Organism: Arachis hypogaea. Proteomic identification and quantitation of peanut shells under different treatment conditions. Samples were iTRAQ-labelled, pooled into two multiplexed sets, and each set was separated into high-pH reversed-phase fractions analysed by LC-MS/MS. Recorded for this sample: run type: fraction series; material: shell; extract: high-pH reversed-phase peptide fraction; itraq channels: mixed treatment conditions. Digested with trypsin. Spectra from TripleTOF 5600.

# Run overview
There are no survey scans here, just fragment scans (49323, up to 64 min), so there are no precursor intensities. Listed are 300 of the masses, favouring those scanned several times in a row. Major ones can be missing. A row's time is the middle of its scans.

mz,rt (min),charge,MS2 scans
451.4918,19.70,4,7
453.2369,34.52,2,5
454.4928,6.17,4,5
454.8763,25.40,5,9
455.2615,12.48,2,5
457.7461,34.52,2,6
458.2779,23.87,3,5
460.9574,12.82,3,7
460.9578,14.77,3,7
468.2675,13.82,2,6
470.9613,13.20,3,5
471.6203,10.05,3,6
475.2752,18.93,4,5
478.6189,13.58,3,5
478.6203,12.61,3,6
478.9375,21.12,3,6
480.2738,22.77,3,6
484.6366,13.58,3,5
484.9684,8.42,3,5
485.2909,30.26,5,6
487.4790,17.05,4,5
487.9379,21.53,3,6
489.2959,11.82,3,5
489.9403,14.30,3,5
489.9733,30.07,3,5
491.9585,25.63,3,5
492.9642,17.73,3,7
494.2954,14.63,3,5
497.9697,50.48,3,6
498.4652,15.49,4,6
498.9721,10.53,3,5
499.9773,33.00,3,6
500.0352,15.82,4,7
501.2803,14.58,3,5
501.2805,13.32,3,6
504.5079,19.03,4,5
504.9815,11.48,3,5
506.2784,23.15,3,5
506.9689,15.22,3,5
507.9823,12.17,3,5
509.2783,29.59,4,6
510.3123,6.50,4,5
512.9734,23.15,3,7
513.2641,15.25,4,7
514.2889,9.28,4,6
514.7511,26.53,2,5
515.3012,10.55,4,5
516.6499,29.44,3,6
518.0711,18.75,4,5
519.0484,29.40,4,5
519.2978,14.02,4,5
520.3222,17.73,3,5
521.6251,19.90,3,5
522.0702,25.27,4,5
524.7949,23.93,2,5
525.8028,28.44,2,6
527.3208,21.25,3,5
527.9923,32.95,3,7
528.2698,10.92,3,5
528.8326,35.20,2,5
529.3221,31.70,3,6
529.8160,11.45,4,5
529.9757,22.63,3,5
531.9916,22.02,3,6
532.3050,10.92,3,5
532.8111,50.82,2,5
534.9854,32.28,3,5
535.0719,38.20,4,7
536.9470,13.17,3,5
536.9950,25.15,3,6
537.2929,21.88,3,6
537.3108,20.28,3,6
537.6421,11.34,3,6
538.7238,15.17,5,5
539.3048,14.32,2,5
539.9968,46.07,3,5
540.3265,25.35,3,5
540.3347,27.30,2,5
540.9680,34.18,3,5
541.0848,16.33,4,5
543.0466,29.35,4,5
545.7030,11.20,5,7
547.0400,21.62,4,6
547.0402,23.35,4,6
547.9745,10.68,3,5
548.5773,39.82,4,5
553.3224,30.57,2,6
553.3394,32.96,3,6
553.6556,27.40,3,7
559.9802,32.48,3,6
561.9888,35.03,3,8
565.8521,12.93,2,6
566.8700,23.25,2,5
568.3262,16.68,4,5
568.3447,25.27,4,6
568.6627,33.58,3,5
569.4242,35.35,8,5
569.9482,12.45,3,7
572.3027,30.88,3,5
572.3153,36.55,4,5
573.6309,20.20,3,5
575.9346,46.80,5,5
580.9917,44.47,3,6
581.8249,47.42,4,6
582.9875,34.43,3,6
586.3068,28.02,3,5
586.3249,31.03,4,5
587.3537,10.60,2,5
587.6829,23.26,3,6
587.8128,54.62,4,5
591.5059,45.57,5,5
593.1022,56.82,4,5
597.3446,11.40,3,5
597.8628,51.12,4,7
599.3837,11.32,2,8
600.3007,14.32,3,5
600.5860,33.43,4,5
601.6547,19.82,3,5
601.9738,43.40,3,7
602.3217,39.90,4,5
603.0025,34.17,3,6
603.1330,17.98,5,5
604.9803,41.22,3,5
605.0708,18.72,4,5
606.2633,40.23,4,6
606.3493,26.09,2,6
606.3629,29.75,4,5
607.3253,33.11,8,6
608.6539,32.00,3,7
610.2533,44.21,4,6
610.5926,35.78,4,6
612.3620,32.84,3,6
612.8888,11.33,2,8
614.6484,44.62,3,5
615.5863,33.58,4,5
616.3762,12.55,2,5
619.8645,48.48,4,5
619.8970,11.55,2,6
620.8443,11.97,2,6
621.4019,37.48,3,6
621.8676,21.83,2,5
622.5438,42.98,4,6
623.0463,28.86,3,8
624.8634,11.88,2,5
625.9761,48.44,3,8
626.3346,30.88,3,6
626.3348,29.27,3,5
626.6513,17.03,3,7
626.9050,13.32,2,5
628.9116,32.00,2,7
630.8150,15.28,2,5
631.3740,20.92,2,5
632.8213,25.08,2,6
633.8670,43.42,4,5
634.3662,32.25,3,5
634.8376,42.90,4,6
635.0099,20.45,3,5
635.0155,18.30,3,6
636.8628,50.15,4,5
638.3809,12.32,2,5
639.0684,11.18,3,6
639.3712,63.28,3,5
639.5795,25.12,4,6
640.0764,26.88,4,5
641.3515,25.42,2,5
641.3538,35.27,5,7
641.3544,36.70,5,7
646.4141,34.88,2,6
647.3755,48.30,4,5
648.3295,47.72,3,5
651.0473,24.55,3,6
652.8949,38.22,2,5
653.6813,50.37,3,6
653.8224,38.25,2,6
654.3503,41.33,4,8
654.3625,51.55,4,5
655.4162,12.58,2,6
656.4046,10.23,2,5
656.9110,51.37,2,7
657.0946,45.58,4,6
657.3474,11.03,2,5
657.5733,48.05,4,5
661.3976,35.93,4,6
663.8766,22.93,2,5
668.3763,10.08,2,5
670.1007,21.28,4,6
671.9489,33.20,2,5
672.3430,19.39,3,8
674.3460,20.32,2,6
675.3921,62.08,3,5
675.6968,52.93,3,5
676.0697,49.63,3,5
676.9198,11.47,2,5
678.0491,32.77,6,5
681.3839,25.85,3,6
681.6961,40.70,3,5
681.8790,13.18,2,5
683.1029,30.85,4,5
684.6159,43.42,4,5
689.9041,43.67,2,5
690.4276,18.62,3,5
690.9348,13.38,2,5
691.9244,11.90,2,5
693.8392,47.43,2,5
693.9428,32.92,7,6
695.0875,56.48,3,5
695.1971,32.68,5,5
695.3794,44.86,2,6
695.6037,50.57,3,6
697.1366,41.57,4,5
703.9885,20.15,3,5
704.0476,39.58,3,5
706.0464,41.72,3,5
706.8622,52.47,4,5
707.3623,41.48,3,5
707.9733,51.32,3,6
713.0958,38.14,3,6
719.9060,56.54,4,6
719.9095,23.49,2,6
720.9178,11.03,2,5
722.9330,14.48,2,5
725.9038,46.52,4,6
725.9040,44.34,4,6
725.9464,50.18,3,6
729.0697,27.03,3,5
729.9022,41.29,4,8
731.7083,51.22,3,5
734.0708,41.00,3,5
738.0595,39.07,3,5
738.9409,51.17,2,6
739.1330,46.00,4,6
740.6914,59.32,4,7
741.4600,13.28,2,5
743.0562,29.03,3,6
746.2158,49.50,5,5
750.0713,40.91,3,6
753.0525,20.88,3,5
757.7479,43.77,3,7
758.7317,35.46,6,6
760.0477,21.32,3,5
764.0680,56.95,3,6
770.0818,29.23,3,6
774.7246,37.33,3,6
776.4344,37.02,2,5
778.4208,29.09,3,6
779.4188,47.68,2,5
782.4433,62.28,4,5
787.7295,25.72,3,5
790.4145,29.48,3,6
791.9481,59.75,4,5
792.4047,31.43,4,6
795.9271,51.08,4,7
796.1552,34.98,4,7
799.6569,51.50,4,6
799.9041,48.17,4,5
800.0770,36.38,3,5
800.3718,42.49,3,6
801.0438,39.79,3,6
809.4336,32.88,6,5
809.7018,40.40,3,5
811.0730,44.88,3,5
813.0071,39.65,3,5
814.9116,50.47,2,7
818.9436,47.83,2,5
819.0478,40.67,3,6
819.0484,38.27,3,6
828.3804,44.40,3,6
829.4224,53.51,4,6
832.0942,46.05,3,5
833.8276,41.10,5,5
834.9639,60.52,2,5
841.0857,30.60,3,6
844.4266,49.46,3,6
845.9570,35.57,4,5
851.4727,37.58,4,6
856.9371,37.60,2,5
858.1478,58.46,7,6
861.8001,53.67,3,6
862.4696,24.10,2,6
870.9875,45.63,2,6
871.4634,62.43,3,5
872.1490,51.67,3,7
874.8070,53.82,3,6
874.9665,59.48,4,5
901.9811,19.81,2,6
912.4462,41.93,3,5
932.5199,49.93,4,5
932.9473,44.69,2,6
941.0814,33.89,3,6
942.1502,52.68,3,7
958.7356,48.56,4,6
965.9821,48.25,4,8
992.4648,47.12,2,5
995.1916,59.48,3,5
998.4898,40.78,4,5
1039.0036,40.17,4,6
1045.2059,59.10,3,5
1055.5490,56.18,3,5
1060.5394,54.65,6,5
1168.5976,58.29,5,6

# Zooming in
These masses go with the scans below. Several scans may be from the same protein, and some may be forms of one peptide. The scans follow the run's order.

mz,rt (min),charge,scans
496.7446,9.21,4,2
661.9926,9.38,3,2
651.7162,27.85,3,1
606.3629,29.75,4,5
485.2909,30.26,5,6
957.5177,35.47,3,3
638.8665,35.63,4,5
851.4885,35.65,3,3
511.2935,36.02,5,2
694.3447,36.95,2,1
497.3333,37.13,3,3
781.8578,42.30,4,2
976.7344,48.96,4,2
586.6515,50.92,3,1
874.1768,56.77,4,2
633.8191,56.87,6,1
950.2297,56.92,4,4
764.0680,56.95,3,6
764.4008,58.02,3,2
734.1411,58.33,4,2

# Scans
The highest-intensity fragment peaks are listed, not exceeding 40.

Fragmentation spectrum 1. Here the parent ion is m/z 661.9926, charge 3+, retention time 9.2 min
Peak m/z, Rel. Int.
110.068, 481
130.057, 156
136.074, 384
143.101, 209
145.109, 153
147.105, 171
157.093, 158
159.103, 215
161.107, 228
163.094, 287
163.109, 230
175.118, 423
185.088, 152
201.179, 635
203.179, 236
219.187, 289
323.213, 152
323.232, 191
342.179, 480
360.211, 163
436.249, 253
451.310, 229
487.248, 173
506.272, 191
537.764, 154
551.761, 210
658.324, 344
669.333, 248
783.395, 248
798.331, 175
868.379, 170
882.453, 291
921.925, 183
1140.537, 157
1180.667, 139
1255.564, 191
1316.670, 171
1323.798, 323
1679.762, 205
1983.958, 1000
Identified fragments:
* 175.118 = y1 +R
* 506.272 = y4 +FPS
* 669.333 = y5 +Y
* 882.453 = y7 +VN
* 1140.537 = y9 +EE
* 1255.564 = y10 +D
* 436.249 = b1 +[iTRAQ8plex]-M
* 487.248 = b5²⁺
* 551.761 = b6²⁺ +E
* 658.324 = b8²⁺ +VN
* 342.179 = y3-NH3
* 1983.958 = prec
* 136.074 = Y immonium
Leading candidate: [iTRAQ8plex]-MHRDEEVNYFPSR, 99%
Source protein: Catalase (Ahy_A08g037744, A0A445BRP0)

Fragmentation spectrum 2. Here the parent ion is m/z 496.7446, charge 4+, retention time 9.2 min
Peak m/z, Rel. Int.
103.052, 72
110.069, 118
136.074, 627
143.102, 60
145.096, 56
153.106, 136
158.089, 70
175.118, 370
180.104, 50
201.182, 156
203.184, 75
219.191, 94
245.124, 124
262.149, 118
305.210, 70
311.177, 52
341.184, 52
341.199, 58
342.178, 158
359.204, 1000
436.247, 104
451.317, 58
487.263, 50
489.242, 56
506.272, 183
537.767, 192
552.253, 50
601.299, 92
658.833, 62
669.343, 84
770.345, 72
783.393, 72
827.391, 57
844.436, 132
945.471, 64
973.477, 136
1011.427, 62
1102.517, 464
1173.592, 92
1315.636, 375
Same neutral mass as scan 1, at another charge and at about the same time. Shared peaks include scan 1's b1, y1, y4 and y5.
Identified fragments:
* 175.118 = y1 +R
* 262.149 = y2 +S
* 359.204 = y3 +P
* 180.104 = y3²⁺
* 506.272 = y4 +F
* 669.343 = y5 +Y
* 783.393 = y6 +N
* 436.247 = b1 +[iTRAQ8plex]-M
* 844.436 = b4 +HRD
* 973.477 = b5 +E
* 1102.517 = b6 +E
* 601.299 = b7²⁺ +V
* 1315.636 = b8 +N
* 158.089 = y1-NH3
* 245.124 = y2-NH3
* 341.199 = y3-H2O
* 342.178 = y3-NH3
* 489.242 = y4-NH3
* 110.069 = H immonium
* 136.074 = Y immonium
* 305.210 = tag ion
Leading candidate: [iTRAQ8plex]-MHRDEEVNYFPSR, 99%
Source protein: Catalase (Ahy_A08g037744, A0A445BRP0)

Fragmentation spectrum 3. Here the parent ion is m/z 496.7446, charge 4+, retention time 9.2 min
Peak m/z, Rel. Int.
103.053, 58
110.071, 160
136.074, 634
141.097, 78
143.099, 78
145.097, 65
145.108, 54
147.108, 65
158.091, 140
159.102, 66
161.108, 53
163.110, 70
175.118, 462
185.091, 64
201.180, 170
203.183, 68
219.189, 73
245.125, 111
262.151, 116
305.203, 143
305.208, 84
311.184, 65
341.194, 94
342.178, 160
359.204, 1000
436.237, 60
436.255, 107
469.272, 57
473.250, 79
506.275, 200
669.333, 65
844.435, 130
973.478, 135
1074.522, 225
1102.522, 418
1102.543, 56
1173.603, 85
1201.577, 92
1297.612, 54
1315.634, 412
The same precursor as scan 2 and at about the same time. Recurring here: scan 2's b5, b6, b8, y1, y2, y3, y4 and y5.
Identified fragments:
* 175.118 = y1 +R
* 262.151 = y2 +S
* 359.204 = y3 +P
* 506.275 = y4 +F
* 669.333 = y5 +Y
* 436.255 = b1 +[iTRAQ8plex]-M
* 844.435 = b4 +HRD
* 973.478 = b5 +E
* 1102.522 = b6 +E
* 1201.577 = b7 +V
* 1315.634 = b8 +N
* 158.091 = y1-NH3
* 245.125 = y2-NH3
* 341.194 = y3-H2O
* 342.178 = y3-NH3
* 1297.612 = b8-H2O
* 1074.522 = a6
* 1173.603 = a7
* 185.091 = int. PS
* 110.071 = H immonium
* 136.074 = Y immonium
Leading candidate: [iTRAQ8plex]-MHRDEEVNYFPSR, 99%
Source protein: Catalase (Ahy_A08g037744, A0A445BRP0)

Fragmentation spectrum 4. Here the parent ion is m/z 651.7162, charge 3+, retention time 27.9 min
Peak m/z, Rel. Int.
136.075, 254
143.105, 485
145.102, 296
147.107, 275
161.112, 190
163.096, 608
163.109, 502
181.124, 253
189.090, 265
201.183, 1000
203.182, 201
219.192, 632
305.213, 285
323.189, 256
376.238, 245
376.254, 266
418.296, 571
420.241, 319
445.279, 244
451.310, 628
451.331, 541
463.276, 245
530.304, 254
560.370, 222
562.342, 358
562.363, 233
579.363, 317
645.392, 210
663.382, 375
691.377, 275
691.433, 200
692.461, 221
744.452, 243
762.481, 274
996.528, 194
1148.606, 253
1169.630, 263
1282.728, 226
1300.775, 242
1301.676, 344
Identified fragments:
* 451.310 = y1 +K[iTRAQ8plex]
* 692.461 = y3 +LQ
* 376.254 = b1 +[iTRAQ8plex]-A
* 463.276 = b2 +S
* 562.342 = b3 +V
* 762.481 = b5 +TV
* 1148.606 = b8 +EEQ
* 445.279 = b2-H2O
* 645.392 = b4-H2O
* 744.452 = b5-H2O
* 305.213 = tag ion
Leading candidate: [iTRAQ8plex]-ASVTVEEQLLQK[iTRAQ8plex], 65%
Source protein: Protein FAM91A1 (Ahy_A04g021560, A0A445DKT4), if the peptide is right

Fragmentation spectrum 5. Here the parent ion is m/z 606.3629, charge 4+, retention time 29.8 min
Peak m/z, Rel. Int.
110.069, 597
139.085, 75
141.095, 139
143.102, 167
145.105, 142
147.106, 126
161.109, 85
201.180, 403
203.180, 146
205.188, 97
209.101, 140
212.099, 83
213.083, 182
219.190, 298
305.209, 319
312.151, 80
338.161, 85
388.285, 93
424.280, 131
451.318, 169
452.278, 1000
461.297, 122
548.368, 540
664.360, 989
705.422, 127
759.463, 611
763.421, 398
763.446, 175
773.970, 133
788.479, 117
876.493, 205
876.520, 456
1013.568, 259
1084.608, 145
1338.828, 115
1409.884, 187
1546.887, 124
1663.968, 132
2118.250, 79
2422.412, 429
Identified fragments:
* 451.318 = y1 +K[iTRAQ8plex]
* 548.368 = y2 +P
* 759.463 = y4 +PN
* 1338.828 = y6 +FK[iTRAQ8plex]
* 1409.884 = y7 +A
* 773.970 = y8²⁺ +H
* 452.278 = b1 +[iTRAQ8plex]-F
* 664.360 = b3 +PD
* 763.421 = b4 +V
* 876.520 = b5 +I
* 1013.568 = b6 +H
* 1084.608 = b7 +A
* 1663.968 = b9 +FK[iTRAQ8plex]
* 424.280 = a1
* 2422.412 = prec
* 209.101 = int. HA
* 312.151 = int. PDV
* 110.069 = H immonium
* 305.209 = tag ion
Leading candidate: [iTRAQ8plex]-FPDVIHAFK[iTRAQ8plex]PNPK[iTRAQ8plex], 99%
Source protein: Catalase (Ahy_A08g037744, A0A445BRP0)

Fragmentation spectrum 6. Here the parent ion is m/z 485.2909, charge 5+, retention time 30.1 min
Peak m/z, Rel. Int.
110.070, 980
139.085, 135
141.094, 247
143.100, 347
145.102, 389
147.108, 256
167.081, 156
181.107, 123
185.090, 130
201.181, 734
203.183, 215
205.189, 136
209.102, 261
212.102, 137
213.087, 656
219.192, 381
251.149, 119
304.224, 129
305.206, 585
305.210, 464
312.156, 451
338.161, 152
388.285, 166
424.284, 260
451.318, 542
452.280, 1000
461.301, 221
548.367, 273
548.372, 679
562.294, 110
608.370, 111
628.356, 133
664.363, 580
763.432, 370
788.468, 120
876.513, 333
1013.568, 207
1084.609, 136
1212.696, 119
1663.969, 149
Same neutral mass as scan 5, in a different charge state and at about the same time. The peaks in common include that scan's b3, b4, b5, b6, b7, b9, y1 and y2.
Identified fragments:
* 451.318 = y1 +K[iTRAQ8plex]
* 548.372 = y2 +P
* 452.280 = b1 +[iTRAQ8plex]-F
* 664.363 = b3 +PD
* 763.432 = b4 +V
* 876.513 = b5 +I
* 1013.568 = b6 +H
* 1084.609 = b7 +A
* 1663.969 = b9 +FK[iTRAQ8plex]
* 424.284 = a1
* 181.107 = int. HA-CO
* 209.102 = int. HA
* 212.102 = int. PN
* 213.087 = int. PD
* 251.149 = int. IH
* 312.156 = int. PDV
* 788.468 = int. HAFK[iTRAQ8plex]
* 110.070 = H immonium
* 305.210 = tag ion
Leading candidate: [iTRAQ8plex]-FPDVIHAFK[iTRAQ8plex]PNPK[iTRAQ8plex], 99%
Source protein: Catalase (Ahy_A08g037744, A0A445BRP0)

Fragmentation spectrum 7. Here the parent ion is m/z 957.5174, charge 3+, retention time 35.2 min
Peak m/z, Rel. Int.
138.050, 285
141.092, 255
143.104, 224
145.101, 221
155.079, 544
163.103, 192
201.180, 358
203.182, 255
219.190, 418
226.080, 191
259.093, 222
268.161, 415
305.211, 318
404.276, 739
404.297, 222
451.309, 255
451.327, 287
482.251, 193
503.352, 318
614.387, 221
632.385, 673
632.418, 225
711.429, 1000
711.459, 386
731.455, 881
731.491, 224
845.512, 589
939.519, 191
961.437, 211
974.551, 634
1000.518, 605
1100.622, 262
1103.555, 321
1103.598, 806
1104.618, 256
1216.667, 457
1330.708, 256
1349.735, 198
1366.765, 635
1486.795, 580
Identified fragments:
* 451.327 = y1 +K[iTRAQ8plex]
* 614.387 = y2 +Y
* 711.429 = y3 +P
* 1000.518 = y6 +N[Deamidated]SS
* 1366.765 = y10
* 404.276 = b1 +[iTRAQ8plex]-V
* 503.352 = b2 +V
* 632.385 = b3 +E
* 731.455 = b4 +V
* 845.512 = b5 +N
* 974.551 = b6 +E
* 1103.598 = b7 +E
* 1216.667 = b8 +L
* 1330.708 = b9 +N
* 1349.735 = y10-NH3
* 1486.795 = b11-H2O
* 259.093 = int. EE
* 305.211 = tag ion
Leading candidate: [iTRAQ8plex]-VVEVNEELNSSPGLVN[Deamidated]SSPYK[iTRAQ8plex], 90%
Source protein: Glycine cleavage system H protein (Ahy_A04g020187, A0A445DHE6)

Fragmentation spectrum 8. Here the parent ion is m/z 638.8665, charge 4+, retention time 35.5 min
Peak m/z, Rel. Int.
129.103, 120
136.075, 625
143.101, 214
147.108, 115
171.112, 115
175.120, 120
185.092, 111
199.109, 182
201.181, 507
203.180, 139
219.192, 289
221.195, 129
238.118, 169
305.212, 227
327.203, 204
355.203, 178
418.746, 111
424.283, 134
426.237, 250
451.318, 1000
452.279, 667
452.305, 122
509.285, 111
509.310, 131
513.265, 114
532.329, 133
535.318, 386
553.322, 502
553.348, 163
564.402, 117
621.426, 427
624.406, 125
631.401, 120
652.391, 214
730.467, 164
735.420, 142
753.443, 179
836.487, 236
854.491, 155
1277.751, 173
Identified fragments:
* 451.318 = y1 +K[iTRAQ8plex]
* 564.402 = y2 +I
* 621.426 = y3 +G
* 452.279 = b1 +[iTRAQ8plex]-F
* 553.322 = b2 +T
* 652.391 = b3 +V
* 753.443 = b4 +T
* 854.491 = b5 +T
* 535.318 = b2-H2O
* 836.487 = b5-H2O
* 424.283 = a1
* 624.406 = a3
* 171.112 = int. VA
* 185.092 = int. SP
* 199.109 = int. PT
* 136.075 = Y immonium
* 305.212 = tag ion
Leading candidate: [iTRAQ8plex]-FTVTTYSPTGVAITSTGIK[iTRAQ8plex], 90%
Source protein: Mitochondrial outer membrane protein porin (Ahy_B10g105436, A0A444X7Z4)

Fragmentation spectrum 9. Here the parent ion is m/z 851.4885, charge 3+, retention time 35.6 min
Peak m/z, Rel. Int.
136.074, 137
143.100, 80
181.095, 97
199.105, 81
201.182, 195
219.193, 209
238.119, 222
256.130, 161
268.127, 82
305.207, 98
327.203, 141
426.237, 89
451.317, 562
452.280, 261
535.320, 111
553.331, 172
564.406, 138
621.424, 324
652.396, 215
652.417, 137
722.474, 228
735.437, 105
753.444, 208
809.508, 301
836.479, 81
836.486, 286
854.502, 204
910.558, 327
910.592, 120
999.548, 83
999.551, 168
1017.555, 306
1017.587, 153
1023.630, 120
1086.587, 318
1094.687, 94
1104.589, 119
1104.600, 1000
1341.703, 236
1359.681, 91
Same neutral mass as scan 8, at another charge and at about the same time. Recurring here: scan 8's b1, b2, b3, b4, b5, y1, y2 and y3.
Identified fragments:
* 451.317 = y1 +K[iTRAQ8plex]
* 564.406 = y2 +I
* 621.424 = y3 +G
* 722.474 = y4 +T
* 809.508 = y5 +S
* 910.558 = y6 +T
* 1023.630 = y7 +I
* 1094.687 = y8 +A
* 452.280 = b1 +[iTRAQ8plex]-F
* 553.331 = b2 +T
* 652.396 = b3 +V
* 753.444 = b4 +T
* 854.502 = b5 +T
* 1017.555 = b6 +Y
* 1104.589 = b7 +S
* 535.320 = b2-H2O
* 735.437 = b4-H2O
* 836.479 = b5-H2O
* 999.548 = b6-H2O
* 1086.587 = b7-H2O
* 1341.703 = b10-H2O
* 238.119 = int. PTG-H2O
* 256.130 = int. PTG
* 426.237 = int. PTGVA
* 136.074 = Y immonium
Leading candidate: [iTRAQ8plex]-FTVTTYSPTGVAITSTGIK[iTRAQ8plex], 99%
Source protein: Mitochondrial outer membrane protein porin (Ahy_B10g105436, A0A444X7Z4)

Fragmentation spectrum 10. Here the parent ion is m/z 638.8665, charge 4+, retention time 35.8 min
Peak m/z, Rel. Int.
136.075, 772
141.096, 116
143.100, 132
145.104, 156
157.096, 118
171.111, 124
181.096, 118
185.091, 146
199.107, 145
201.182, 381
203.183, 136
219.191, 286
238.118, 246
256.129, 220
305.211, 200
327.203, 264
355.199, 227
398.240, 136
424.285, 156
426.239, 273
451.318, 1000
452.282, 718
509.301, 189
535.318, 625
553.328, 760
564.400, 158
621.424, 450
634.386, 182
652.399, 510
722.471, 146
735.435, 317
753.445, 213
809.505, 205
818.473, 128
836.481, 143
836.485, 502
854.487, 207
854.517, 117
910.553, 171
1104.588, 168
The same precursor as scan 8 and at about the same time. The peaks in common include that scan's b1, b2, b3, b4, b5, y1, y2 and y3.
Identified fragments:
* 451.318 = y1 +K[iTRAQ8plex]
* 564.400 = y2 +I
* 621.424 = y3 +G
* 722.471 = y4 +T
* 809.505 = y5 +S
* 910.553 = y6 +T
* 452.282 = b1 +[iTRAQ8plex]-F
* 553.328 = b2 +T
* 652.399 = b3 +V
* 753.445 = b4 +T
* 854.487 = b5 +T
* 1104.588 = b7 +YS
* 535.318 = b2-H2O
* 634.386 = b3-H2O
* 735.435 = b4-H2O
* 836.481 = b5-H2O
* 424.285 = a1
* 157.096 = int. GV
* 171.111 = int. VA
* 181.096 = int. PT-H2O
* 185.091 = int. SP
* 199.107 = int. PT
* 238.118 = int. PTG-H2O
* 256.129 = int. PTG
* 355.199 = int. PTGV
* 136.075 = Y immonium
* 305.211 = tag ion
Leading candidate: [iTRAQ8plex]-FTVTTYSPTGVAITSTGIK[iTRAQ8plex], 99%
Source protein: Mitochondrial outer membrane protein porin (Ahy_B10g105436, A0A444X7Z4)

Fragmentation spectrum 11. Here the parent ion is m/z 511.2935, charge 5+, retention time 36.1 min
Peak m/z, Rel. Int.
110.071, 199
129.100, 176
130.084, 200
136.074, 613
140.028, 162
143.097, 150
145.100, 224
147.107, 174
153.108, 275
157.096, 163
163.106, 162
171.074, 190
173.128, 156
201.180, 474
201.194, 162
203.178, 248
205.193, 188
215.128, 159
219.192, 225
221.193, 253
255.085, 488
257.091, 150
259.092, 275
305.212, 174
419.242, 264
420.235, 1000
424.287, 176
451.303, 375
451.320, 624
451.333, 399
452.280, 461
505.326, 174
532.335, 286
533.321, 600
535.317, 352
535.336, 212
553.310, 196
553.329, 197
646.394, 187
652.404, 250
Same neutral mass as scan 8, in a different charge state. The peaks in common include that scan's b1, b2, b3 and y1.
Identified fragments:
* 451.320 = y1 +K[iTRAQ8plex]
* 452.280 = b1 +[iTRAQ8plex]-F
* 553.329 = b2 +T
* 652.404 = b3 +V
* 535.317 = b2-H2O
* 424.287 = a1
* 136.074 = Y immonium
* 305.212 = tag ion
Leading candidate: [iTRAQ8plex]-FTVTTYSPTGVAITSTGIK[iTRAQ8plex], 60%
Source protein: Mitochondrial outer membrane protein porin (Ahy_B10g105436, A0A444X7Z4), if the peptide is right

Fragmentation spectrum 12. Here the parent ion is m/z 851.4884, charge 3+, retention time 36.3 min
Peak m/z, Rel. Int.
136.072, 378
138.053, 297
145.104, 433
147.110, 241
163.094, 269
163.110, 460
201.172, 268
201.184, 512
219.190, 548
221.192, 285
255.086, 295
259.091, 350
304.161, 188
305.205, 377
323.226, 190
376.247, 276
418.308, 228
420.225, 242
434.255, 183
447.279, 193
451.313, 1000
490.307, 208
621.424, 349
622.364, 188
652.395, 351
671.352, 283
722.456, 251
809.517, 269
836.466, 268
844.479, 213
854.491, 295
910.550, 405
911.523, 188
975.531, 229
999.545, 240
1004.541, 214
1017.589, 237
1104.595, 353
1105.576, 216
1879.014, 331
The same precursor as scan 9. The peaks in common include that scan's b3, b5, b7, y1, y3 and y6.
Identified fragments:
* 451.313 = y1 +K[iTRAQ8plex]
* 621.424 = y3 +GI
* 910.550 = y6 +TST
* 652.395 = b3 +[iTRAQ8plex]-FTV
* 854.491 = b5 +TT
* 1104.595 = b7 +YS
* 999.545 = b6-H2O
Leading candidate: [iTRAQ8plex]-FTVTTYSPTGVAITSTGIK[iTRAQ8plex], 90%
Source protein: Mitochondrial outer membrane protein porin (Ahy_B10g105436, A0A444X7Z4)

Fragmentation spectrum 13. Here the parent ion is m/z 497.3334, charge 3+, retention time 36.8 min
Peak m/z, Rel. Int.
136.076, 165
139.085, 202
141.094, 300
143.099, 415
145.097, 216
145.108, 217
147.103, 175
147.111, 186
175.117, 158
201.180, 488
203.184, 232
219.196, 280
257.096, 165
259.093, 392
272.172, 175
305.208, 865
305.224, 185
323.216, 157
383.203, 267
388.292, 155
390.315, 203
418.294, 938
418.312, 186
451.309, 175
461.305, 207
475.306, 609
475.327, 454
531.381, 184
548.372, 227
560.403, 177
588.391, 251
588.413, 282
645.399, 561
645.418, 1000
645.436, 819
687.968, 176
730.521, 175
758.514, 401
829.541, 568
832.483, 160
Identified fragments:
* 548.372 = y2 +K[iTRAQ8plex]P
* 418.294 = b1 +[iTRAQ8plex]-I
* 475.327 = b2 +G
* 588.413 = b3 +L
* 645.418 = b4 +G
* 758.514 = b5 +L
* 829.541 = b6 +A
* 687.968 = b8²⁺ +LK[iTRAQ8plex]
* 560.403 = a3
Leading candidate: [iTRAQ8plex]-IGLGLALK[iTRAQ8plex]P, 95%
Source protein: Mitochondrial outer membrane protein porin (Ahy_B10g105436, A0A444X7Z4)

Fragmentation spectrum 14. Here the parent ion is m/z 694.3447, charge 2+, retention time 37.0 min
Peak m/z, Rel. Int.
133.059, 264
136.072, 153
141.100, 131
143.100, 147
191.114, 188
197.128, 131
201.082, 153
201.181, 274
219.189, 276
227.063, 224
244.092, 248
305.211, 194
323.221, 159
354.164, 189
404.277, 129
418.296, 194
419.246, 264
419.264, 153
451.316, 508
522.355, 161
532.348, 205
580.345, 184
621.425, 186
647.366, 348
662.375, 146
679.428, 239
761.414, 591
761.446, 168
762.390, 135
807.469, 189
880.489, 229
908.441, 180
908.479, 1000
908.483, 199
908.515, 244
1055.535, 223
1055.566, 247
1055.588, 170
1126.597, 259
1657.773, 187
Identified fragments:
* 133.059 = y1 +N
* 532.348 = b2 +[iTRAQ8plex]-NI
* 647.366 = b3 +D
* 761.414 = b4 +N
* 908.479 = b5 +F
* 1055.535 = b6 +F
* 1126.597 = b7 +A
* 244.092 = y2-H2O
* 880.489 = a5
* 305.211 = tag ion
Leading candidate: [iTRAQ8plex]-NIDNFFAEN, 99%
Source protein: Catalase (Ahy_A08g037744, A0A445BRP0)

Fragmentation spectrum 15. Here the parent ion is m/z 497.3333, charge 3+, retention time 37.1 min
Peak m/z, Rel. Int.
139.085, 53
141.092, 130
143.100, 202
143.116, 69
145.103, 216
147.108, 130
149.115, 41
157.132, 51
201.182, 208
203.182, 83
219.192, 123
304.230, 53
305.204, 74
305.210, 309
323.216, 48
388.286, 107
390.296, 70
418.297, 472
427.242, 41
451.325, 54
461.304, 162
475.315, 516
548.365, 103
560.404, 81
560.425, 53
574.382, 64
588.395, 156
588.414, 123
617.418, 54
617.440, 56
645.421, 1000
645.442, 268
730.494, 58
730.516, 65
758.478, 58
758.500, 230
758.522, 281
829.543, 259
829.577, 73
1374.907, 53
Same precursor as scan 13 and at about the same time. The peaks in common include scan 13's b1, b2, b4, b5, b6 and y2.
Identified fragments:
* 548.365 = y2 +K[iTRAQ8plex]P
* 418.297 = b1 +[iTRAQ8plex]-I
* 475.315 = b2 +G
* 588.395 = b3 +L
* 645.421 = b4 +G
* 758.500 = b5 +L
* 829.543 = b6 +A
* 1374.907 = b8 +LK[iTRAQ8plex]
* 390.296 = a1
* 560.404 = a3
* 305.210 = tag ion
Leading candidate: [iTRAQ8plex]-IGLGLALK[iTRAQ8plex]P, 95%
Source protein: Mitochondrial outer membrane protein porin (Ahy_B10g105436, A0A444X7Z4)

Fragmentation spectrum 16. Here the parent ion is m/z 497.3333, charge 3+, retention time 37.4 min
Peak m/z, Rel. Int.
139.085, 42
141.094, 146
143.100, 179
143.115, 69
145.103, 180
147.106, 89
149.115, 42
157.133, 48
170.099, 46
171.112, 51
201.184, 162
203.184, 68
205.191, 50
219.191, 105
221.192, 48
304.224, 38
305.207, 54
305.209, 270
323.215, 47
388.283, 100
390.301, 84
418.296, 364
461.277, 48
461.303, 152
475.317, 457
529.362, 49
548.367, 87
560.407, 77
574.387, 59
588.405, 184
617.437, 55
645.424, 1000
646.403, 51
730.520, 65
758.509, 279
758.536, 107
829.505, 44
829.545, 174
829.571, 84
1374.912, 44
Same precursor as scan 15 and at about the same time. Shared peaks include that scan's b1, b2, b3, b4, b5, b6, b8 and y2.
Identified fragments:
* 548.367 = y2 +K[iTRAQ8plex]P
* 418.296 = b1 +[iTRAQ8plex]-I
* 475.317 = b2 +G
* 588.405 = b3 +L
* 645.424 = b4 +G
* 758.509 = b5 +L
* 829.545 = b6 +A
* 1374.912 = b8 +LK[iTRAQ8plex]
* 390.301 = a1
* 560.407 = a3
* 171.112 = int. GL
Leading candidate: [iTRAQ8plex]-IGLGLALK[iTRAQ8plex]P, 65%; [iTRAQ8plex]-LGLGLALK[iTRAQ8plex]P, 35%
The I/L forms fit the peaks equally well.
Source protein: Mitochondrial outer membrane protein porin (Ahy_B10g105436, A0A444X7Z4)

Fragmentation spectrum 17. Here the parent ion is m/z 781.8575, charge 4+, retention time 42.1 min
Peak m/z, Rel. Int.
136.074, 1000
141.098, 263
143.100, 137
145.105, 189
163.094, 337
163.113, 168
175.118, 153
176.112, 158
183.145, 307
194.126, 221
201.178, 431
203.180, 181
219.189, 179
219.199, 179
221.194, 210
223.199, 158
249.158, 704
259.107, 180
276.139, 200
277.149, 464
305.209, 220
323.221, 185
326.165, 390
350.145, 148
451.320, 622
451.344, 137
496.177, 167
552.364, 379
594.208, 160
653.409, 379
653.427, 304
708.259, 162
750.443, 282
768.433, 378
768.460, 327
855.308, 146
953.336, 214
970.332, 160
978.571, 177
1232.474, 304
Identified fragments:
* 451.320 = y1 +K[iTRAQ8plex]
* 552.364 = y2 +T
* 653.409 = y3 +T
* 768.433 = y4 +D
* 978.571 = y6 +PL
* 277.149 = b2 +LY
* 249.158 = a2
* 350.145 = int. PDH
* 496.177 = int. HEDN
* 594.208 = int. PDHED
* 136.074 = Y immonium
* 305.209 = tag ion
Leading candidate: LYFQTM[Oxidation]DPDHEDNFDFDPLDTTK[iTRAQ8plex], 85%
Source protein: Catalase (Ahy_A08g037744, A0A445BRP0)

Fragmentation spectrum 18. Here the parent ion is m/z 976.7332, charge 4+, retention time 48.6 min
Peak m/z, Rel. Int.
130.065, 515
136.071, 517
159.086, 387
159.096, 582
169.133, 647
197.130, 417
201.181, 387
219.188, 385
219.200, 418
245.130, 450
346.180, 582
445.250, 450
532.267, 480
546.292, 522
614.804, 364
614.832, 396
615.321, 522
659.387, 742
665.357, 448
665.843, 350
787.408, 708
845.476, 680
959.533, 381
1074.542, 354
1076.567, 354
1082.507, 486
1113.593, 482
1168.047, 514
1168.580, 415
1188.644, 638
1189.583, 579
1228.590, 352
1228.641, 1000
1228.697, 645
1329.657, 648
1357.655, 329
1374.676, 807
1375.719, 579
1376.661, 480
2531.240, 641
Identified fragments:
* 346.180 = y3 +GNR
* 445.250 = y4 +V
* 546.292 = y5 +T
* 659.387 = y6 +L
* 845.476 = y8 +SV
* 959.533 = y9 +N
* 1074.542 = y10 +N[Deamidated]
* 1374.676 = y12 +WN
* 1113.593 = b7
* 1228.641 = b8 +N[Deamidated]
* 1329.657 = b9 +T
* 787.408 = b11²⁺ +PF
* 1357.655 = y12-NH3
Leading candidate: [iTRAQ8plex]-YRPSSAFN[Deamidated]TPFWTTNSGNPVWNN[Deamidated]NSVLTVGNR, 60%; [iTRAQ8plex]-YRPSSAFN[Deamidated]TPFWTTNSGNPVWNNN[Deamidated]SVLTVGNR, 25%
The site of the modification is ambiguous.
Source protein: Catalase (Ahy_A08g037744, A0A445BRP0)

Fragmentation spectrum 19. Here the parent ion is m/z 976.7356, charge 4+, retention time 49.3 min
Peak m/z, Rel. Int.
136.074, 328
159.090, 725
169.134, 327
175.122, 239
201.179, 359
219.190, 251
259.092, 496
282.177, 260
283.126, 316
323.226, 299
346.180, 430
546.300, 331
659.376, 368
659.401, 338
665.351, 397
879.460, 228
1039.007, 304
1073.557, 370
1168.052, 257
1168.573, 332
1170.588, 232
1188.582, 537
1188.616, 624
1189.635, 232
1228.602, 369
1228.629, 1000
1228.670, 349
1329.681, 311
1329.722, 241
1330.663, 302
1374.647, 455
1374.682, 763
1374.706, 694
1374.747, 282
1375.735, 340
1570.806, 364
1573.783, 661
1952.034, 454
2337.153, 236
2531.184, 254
Identified fragments:
* 175.122 = y1 +R
* 346.180 = y3 +GN
* 546.300 = y5 +TV
* 659.376 = y6 +L
* 1073.557 = y10
* 1188.582 = y11 +N[Deamidated]
* 1374.682 = y12 +W
* 1570.806 = y14 +PV
* 1228.629 = b8
* 1329.681 = b9 +T
* 665.351 = b9²⁺
* 1573.783 = b11 +PF
* 1170.588 = y11-H2O
* 136.074 = Y immonium
* 159.090 = W immonium
Leading candidate: [iTRAQ8plex]-YRPSSAFN[Deamidated]TPFWTTNSGNPVWN[Deamidated]NNSVLTVGNR, 55%; [iTRAQ8plex]-YRPSSAFN[Deamidated]TPFWTTN[Deamidated]SGNPVWNNNSVLTVGNR, 20%
The site of the modification is ambiguous.
Source protein: Catalase (Ahy_A08g037744, A0A445BRP0), if the peptide is right

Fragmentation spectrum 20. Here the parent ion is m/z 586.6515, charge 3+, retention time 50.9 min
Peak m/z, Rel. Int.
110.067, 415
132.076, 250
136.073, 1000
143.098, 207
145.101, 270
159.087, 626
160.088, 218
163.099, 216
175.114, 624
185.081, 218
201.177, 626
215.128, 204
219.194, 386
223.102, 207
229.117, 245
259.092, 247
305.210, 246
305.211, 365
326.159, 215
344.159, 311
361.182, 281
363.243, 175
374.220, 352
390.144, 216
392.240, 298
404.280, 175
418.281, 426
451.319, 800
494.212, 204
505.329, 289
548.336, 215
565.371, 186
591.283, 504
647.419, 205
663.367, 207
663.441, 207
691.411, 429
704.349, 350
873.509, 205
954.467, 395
Identified fragments:
* 361.182 = y3 +ADR
* 591.283 = y5 +TQ[Deamidated]
* 704.349 = y6 +L
* 954.467 = y8 +SY
* 392.240 = b1 +[iTRAQ8plex]-S
* 505.329 = b2 +I
* 691.411 = b3 +W
* 344.159 = y3-NH3
* 873.509 = b5-H2O
* 136.073 = Y immonium
* 305.211 = tag ion
Leading candidate: [iTRAQ8plex]-SIWISYLTQ[Deamidated]ADR, 98%
Source protein: Catalase (Ahy_A08g037744, A0A445BRP0)

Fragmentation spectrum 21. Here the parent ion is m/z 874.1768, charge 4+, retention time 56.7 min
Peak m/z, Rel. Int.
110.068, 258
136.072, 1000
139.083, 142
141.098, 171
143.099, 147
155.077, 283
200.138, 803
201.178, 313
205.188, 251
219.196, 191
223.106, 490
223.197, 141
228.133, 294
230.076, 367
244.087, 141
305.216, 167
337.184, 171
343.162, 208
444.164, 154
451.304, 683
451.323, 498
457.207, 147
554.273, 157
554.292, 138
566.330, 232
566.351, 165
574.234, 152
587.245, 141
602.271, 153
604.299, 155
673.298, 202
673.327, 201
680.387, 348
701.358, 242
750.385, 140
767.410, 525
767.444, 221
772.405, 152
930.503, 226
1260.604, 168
Identified fragments:
* 451.323 = y1 +K[iTRAQ8plex]
* 566.351 = y2 +D
* 680.387 = y3 +N
* 767.410 = y4 +S
* 228.133 = b2 +NI
* 343.162 = b3 +D
* 457.207 = b4 +N
* 750.385 = y4-NH3
* 587.245 = b5-NH3
* 200.138 = a2
Leading candidate: NIDNFFAENEMLAFSMHVVPGISYSNDK[iTRAQ8plex], 90%
Source protein: Catalase (Ahy_A08g037744, A0A445BRP0)

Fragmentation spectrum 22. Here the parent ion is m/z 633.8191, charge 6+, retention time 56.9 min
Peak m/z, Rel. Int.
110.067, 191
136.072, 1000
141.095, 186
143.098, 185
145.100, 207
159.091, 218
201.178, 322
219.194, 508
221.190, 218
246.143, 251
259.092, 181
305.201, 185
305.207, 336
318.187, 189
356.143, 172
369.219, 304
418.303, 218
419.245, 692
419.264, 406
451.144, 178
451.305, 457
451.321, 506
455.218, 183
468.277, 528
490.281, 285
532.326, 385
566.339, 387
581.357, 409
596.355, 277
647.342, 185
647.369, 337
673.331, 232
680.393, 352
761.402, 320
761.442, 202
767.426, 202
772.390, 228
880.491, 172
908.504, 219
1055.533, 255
Relative to scan 21, the neutral mass is about 304.19 Da heavier. The peaks in common include scan 21's y1, y2, y3 and y4. Shifted by that mass: scan 21's b3 to 647.369, b4 to 761.402.
Identified fragments:
* 451.321 = y1 +K[iTRAQ8plex]
* 566.339 = y2 +D
* 680.393 = y3 +N
* 767.426 = y4 +S
* 647.369 = b3 +[iTRAQ8plex]-NID
* 761.402 = b4 +N
* 1055.533 = b6 +FF
Leading candidate: [iTRAQ8plex]-NIDNFFAENEMLAFSMHVVPGISYSNDK[iTRAQ8plex], 90%
Source protein: Catalase (Ahy_A08g037744, A0A445BRP0)

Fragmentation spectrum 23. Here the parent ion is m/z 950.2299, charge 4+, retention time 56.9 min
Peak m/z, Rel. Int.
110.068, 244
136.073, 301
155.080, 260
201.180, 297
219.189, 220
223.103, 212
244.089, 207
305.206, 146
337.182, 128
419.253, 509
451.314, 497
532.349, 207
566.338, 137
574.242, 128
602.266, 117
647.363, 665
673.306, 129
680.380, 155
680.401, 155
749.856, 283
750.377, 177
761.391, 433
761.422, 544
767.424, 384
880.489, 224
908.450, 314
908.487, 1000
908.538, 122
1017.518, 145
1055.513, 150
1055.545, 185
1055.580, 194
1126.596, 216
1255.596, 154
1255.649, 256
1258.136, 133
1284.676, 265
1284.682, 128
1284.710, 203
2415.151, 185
The same neutral mass as scan 22, in a different charge state and at about the same time. Recurring here: scan 22's b3, b6, y1, y2, y3 and y4.
Identified fragments:
* 451.314 = y1 +K[iTRAQ8plex]
* 566.338 = y2 +D
* 680.380 = y3 +N
* 767.424 = y4 +S
* 1017.518 = y6 +SY
* 1284.676 = y9 +PGI
* 419.253 = b1 +[iTRAQ8plex]-N
* 532.349 = b2 +I
* 647.363 = b3 +D
* 761.422 = b4 +N
* 908.487 = b5 +F
* 1055.545 = b6 +F
* 1126.596 = b7 +A
* 1255.649 = b8 +E
* 2415.151 = b18
* 880.489 = a5
* 110.068 = H immonium
* 136.073 = Y immonium
Leading candidate: [iTRAQ8plex]-NIDNFFAENEMLAFSMHVVPGISYSNDK[iTRAQ8plex], 99%
Source protein: Catalase (Ahy_A08g037744, A0A445BRP0)

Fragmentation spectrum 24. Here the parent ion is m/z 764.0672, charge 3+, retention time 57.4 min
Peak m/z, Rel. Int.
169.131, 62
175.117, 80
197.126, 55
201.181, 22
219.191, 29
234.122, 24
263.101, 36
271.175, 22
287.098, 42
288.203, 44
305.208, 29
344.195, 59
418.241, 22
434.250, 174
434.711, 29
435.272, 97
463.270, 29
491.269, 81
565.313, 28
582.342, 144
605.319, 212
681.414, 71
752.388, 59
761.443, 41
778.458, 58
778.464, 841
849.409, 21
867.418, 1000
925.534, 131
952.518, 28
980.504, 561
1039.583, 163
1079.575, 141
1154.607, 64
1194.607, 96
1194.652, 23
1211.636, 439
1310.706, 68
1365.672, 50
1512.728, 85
Identified fragments:
* 175.117 = y1 +R
* 288.203 = y2 +I
* 435.272 = y3 +F
* 582.342 = y4 +F
* 681.414 = y5 +V
* 778.464 = y6 +P
* 925.534 = y7 +F
* 463.270 = y7²⁺
* 1039.583 = y8 +N
* 1154.607 = y9 +N[Deamidated]
* 1211.636 = y10 +G
* 1310.706 = y11 +V
* 434.250 = b1 +[iTRAQ8plex]-E
* 491.269 = b2 +G
* 605.319 = b3 +N
* 752.388 = b4 +F
* 867.418 = b5 +D
* 980.504 = b6 +L
* 1079.575 = b7 +V
* 1365.672 = b10 +GN[Deamidated]N
* 1512.728 = b11 +F
* 271.175 = y2-NH3
* 418.241 = y3-NH3
* 565.313 = y4-NH3
* 761.443 = y6-NH3
* 1194.607 = y10-NH3
* 849.409 = b5-H2O
* 287.098 = int. GN[Deamidated]N
* 344.195 = int. FPV
Leading candidate: [iTRAQ8plex]-EGNFDLVGN[Deamidated]NFPVFFIR, 85%; [iTRAQ8plex]-EGNFDLVGNN[Deamidated]FPVFFIR, 15%
The site of the modification is ambiguous.
Source protein: Catalase (Ahy_A08g037744, A0A445BRP0)

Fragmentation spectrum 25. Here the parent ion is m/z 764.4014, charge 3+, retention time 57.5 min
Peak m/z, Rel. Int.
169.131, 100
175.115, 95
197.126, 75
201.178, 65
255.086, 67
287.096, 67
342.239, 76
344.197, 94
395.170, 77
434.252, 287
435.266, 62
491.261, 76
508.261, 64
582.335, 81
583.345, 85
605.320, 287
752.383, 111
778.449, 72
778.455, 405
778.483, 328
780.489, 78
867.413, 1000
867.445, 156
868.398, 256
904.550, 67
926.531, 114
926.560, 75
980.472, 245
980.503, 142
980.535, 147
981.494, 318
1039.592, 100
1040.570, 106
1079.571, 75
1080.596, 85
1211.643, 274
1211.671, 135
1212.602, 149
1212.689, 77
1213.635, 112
Against scan 24, the neutral mass is about 1.00 Da heavier. Recurring here: scan 24's b3, b4, b5, b6, b7, y3, y4 and y6. Shifted by that mass: that scan's y8 to 1040.570.
Identified fragments:
* 435.266 = y3 +FIR
* 582.335 = y4 +F
* 778.455 = y6 +PV
* 1040.570 = y8 +N[Deamidated]F
* 1212.602 = y10 +GN[Deamidated]
* 434.252 = b1 +[iTRAQ8plex]-E
* 605.320 = b3 +GN
* 752.383 = b4 +F
* 867.413 = b5 +D
* 980.503 = b6 +L
* 1079.571 = b7 +V
* 344.197 = int. FPV
* 491.261 = int. FPVF
Leading candidate: [iTRAQ8plex]-EGNFDLVGN[Deamidated]N[Deamidated]FPVFFIR, 75%; [iTRAQ8plex]-EGNFDLVGNN[Deamidated]FPVFFIR selected as M+1, 15%; [iTRAQ8plex]-EGNFDLVGN[Deamidated]NFPVFFIR selected as M+1, 5%
A deamidated peptide is hard to tell from a heavier isotope of the unmodified one.
Source protein: Catalase (Ahy_A08g037744, A0A445BRP0)

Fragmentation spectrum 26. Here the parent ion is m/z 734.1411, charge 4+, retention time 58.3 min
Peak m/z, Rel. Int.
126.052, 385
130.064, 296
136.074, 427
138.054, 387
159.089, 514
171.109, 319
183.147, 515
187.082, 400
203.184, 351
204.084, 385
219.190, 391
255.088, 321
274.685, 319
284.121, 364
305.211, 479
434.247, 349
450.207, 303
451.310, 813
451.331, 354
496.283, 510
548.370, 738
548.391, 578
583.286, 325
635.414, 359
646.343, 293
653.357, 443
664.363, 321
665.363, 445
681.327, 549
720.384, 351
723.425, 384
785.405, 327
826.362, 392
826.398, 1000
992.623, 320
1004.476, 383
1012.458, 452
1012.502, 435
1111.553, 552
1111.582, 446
Identified fragments:
* 451.310 = y1 +K[iTRAQ8plex]
* 548.370 = y2 +P
* 274.685 = y2²⁺
* 635.414 = y3 +S
* 992.623 = y6 +PLF
* 664.363 = y9²⁺ +FGM
* 434.247 = b1 +[iTRAQ8plex]-E
* 826.398 = b4 +NYD
* 1012.458 = b5 +W
* 1111.553 = b6 +V
* 720.384 = y10-NH3²⁺
* 136.074 = Y immonium
* 159.089 = W immonium
* 305.211 = tag ion
Leading candidate: [iTRAQ8plex]-ENYDWVPLGVEFGMPLFSPK[iTRAQ8plex], 90%
Source protein: Protein FAM91A1 (Ahy_A04g021560, A0A445DKT4)

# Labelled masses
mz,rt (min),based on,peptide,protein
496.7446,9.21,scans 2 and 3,[iTRAQ8plex]-MHRDEEVNYFPSR,Catalase (A0A445BRP0)
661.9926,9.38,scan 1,[iTRAQ8plex]-MHRDEEVNYFPSR,Catalase (A0A445BRP0)
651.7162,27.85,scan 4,[iTRAQ8plex]-ASVTVEEQLLQK[iTRAQ8plex] (uncertain),"Protein FAM91A1 (A0A445DKT4), if the peptide is right"
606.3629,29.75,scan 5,[iTRAQ8plex]-FPDVIHAFK[iTRAQ8plex]PNPK[iTRAQ8plex],Catalase (A0A445BRP0)
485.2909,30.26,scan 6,[iTRAQ8plex]-FPDVIHAFK[iTRAQ8plex]PNPK[iTRAQ8plex],Catalase (A0A445BRP0)
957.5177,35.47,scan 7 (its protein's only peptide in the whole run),[iTRAQ8plex]-VVEVNEELNSSPGLVN[Deamidated]SSPYK[iTRAQ8plex],Glycine cleavage system H protein (A0A445DHE6) (rests on one peptide)
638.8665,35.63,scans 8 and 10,[iTRAQ8plex]-FTVTTYSPTGVAITSTGIK[iTRAQ8plex],Mitochondrial outer membrane protein porin (A0A444X7Z4)
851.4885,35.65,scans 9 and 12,[iTRAQ8plex]-FTVTTYSPTGVAITSTGIK[iTRAQ8plex],Mitochondrial outer membrane protein porin (A0A444X7Z4)
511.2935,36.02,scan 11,[iTRAQ8plex]-FTVTTYSPTGVAITSTGIK[iTRAQ8plex] (uncertain),"Mitochondrial outer membrane protein porin (A0A444X7Z4), if the peptide is right"
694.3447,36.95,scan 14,[iTRAQ8plex]-NIDNFFAEN,Catalase (A0A445BRP0)
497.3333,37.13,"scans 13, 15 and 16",[iTRAQ8plex]-IGLGLALK[iTRAQ8plex]P,Mitochondrial outer membrane protein porin (A0A444X7Z4)
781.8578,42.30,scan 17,LYFQTM[Oxidation]DPDHEDNFDFDPLDTTK[iTRAQ8plex],Catalase (A0A445BRP0)
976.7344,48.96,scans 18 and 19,[iTRAQ8plex]-YRPSSAFN[Deamidated]TPFWTTNSGNPVWNN[Deamidated]NSVLTVGNR (site uncertain),Catalase (A0A445BRP0)
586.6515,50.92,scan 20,[iTRAQ8plex]-SIWISYLTQ[Deamidated]ADR,Catalase (A0A445BRP0)
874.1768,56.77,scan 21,NIDNFFAENEMLAFSMHVVPGISYSNDK[iTRAQ8plex],Catalase (A0A445BRP0)
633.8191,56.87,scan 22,[iTRAQ8plex]-NIDNFFAENEMLAFSMHVVPGISYSNDK[iTRAQ8plex],Catalase (A0A445BRP0)
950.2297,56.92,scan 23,[iTRAQ8plex]-NIDNFFAENEMLAFSMHVVPGISYSNDK[iTRAQ8plex],Catalase (A0A445BRP0)
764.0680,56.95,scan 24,[iTRAQ8plex]-EGNFDLVGN[Deamidated]NFPVFFIR (site uncertain),Catalase (A0A445BRP0)
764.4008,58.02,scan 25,[iTRAQ8plex]-EGNFDLVGN[Deamidated]N[Deamidated]FPVFFIR (uncertain),Catalase (A0A445BRP0)
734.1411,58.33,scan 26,[iTRAQ8plex]-ENYDWVPLGVEFGMPLFSPK[iTRAQ8plex],Protein FAM91A1 (A0A445DKT4)

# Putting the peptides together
- Scans 1, 2, 3, 5, 6, 14, 17, 18, 20, 21, 22, 23, 24 and 25: 8 peptides of Catalase (Ahy_A08g037744, A0A445BRP0). These scans cover residues 6-37, 130-146, 151-163, 269-291, 311-338, 383-395 and 464-475 of its 491 residues. Scan 19 may belong here too.
- Scans 8, 9, 10, 12, 13, 15 and 16: 2 peptides of Mitochondrial outer membrane protein porin (Ahy_B10g105436, A0A444X7Z4). These scans cover residues 29-47 and 333-341 of its 341 residues. Scan 11 may belong here too.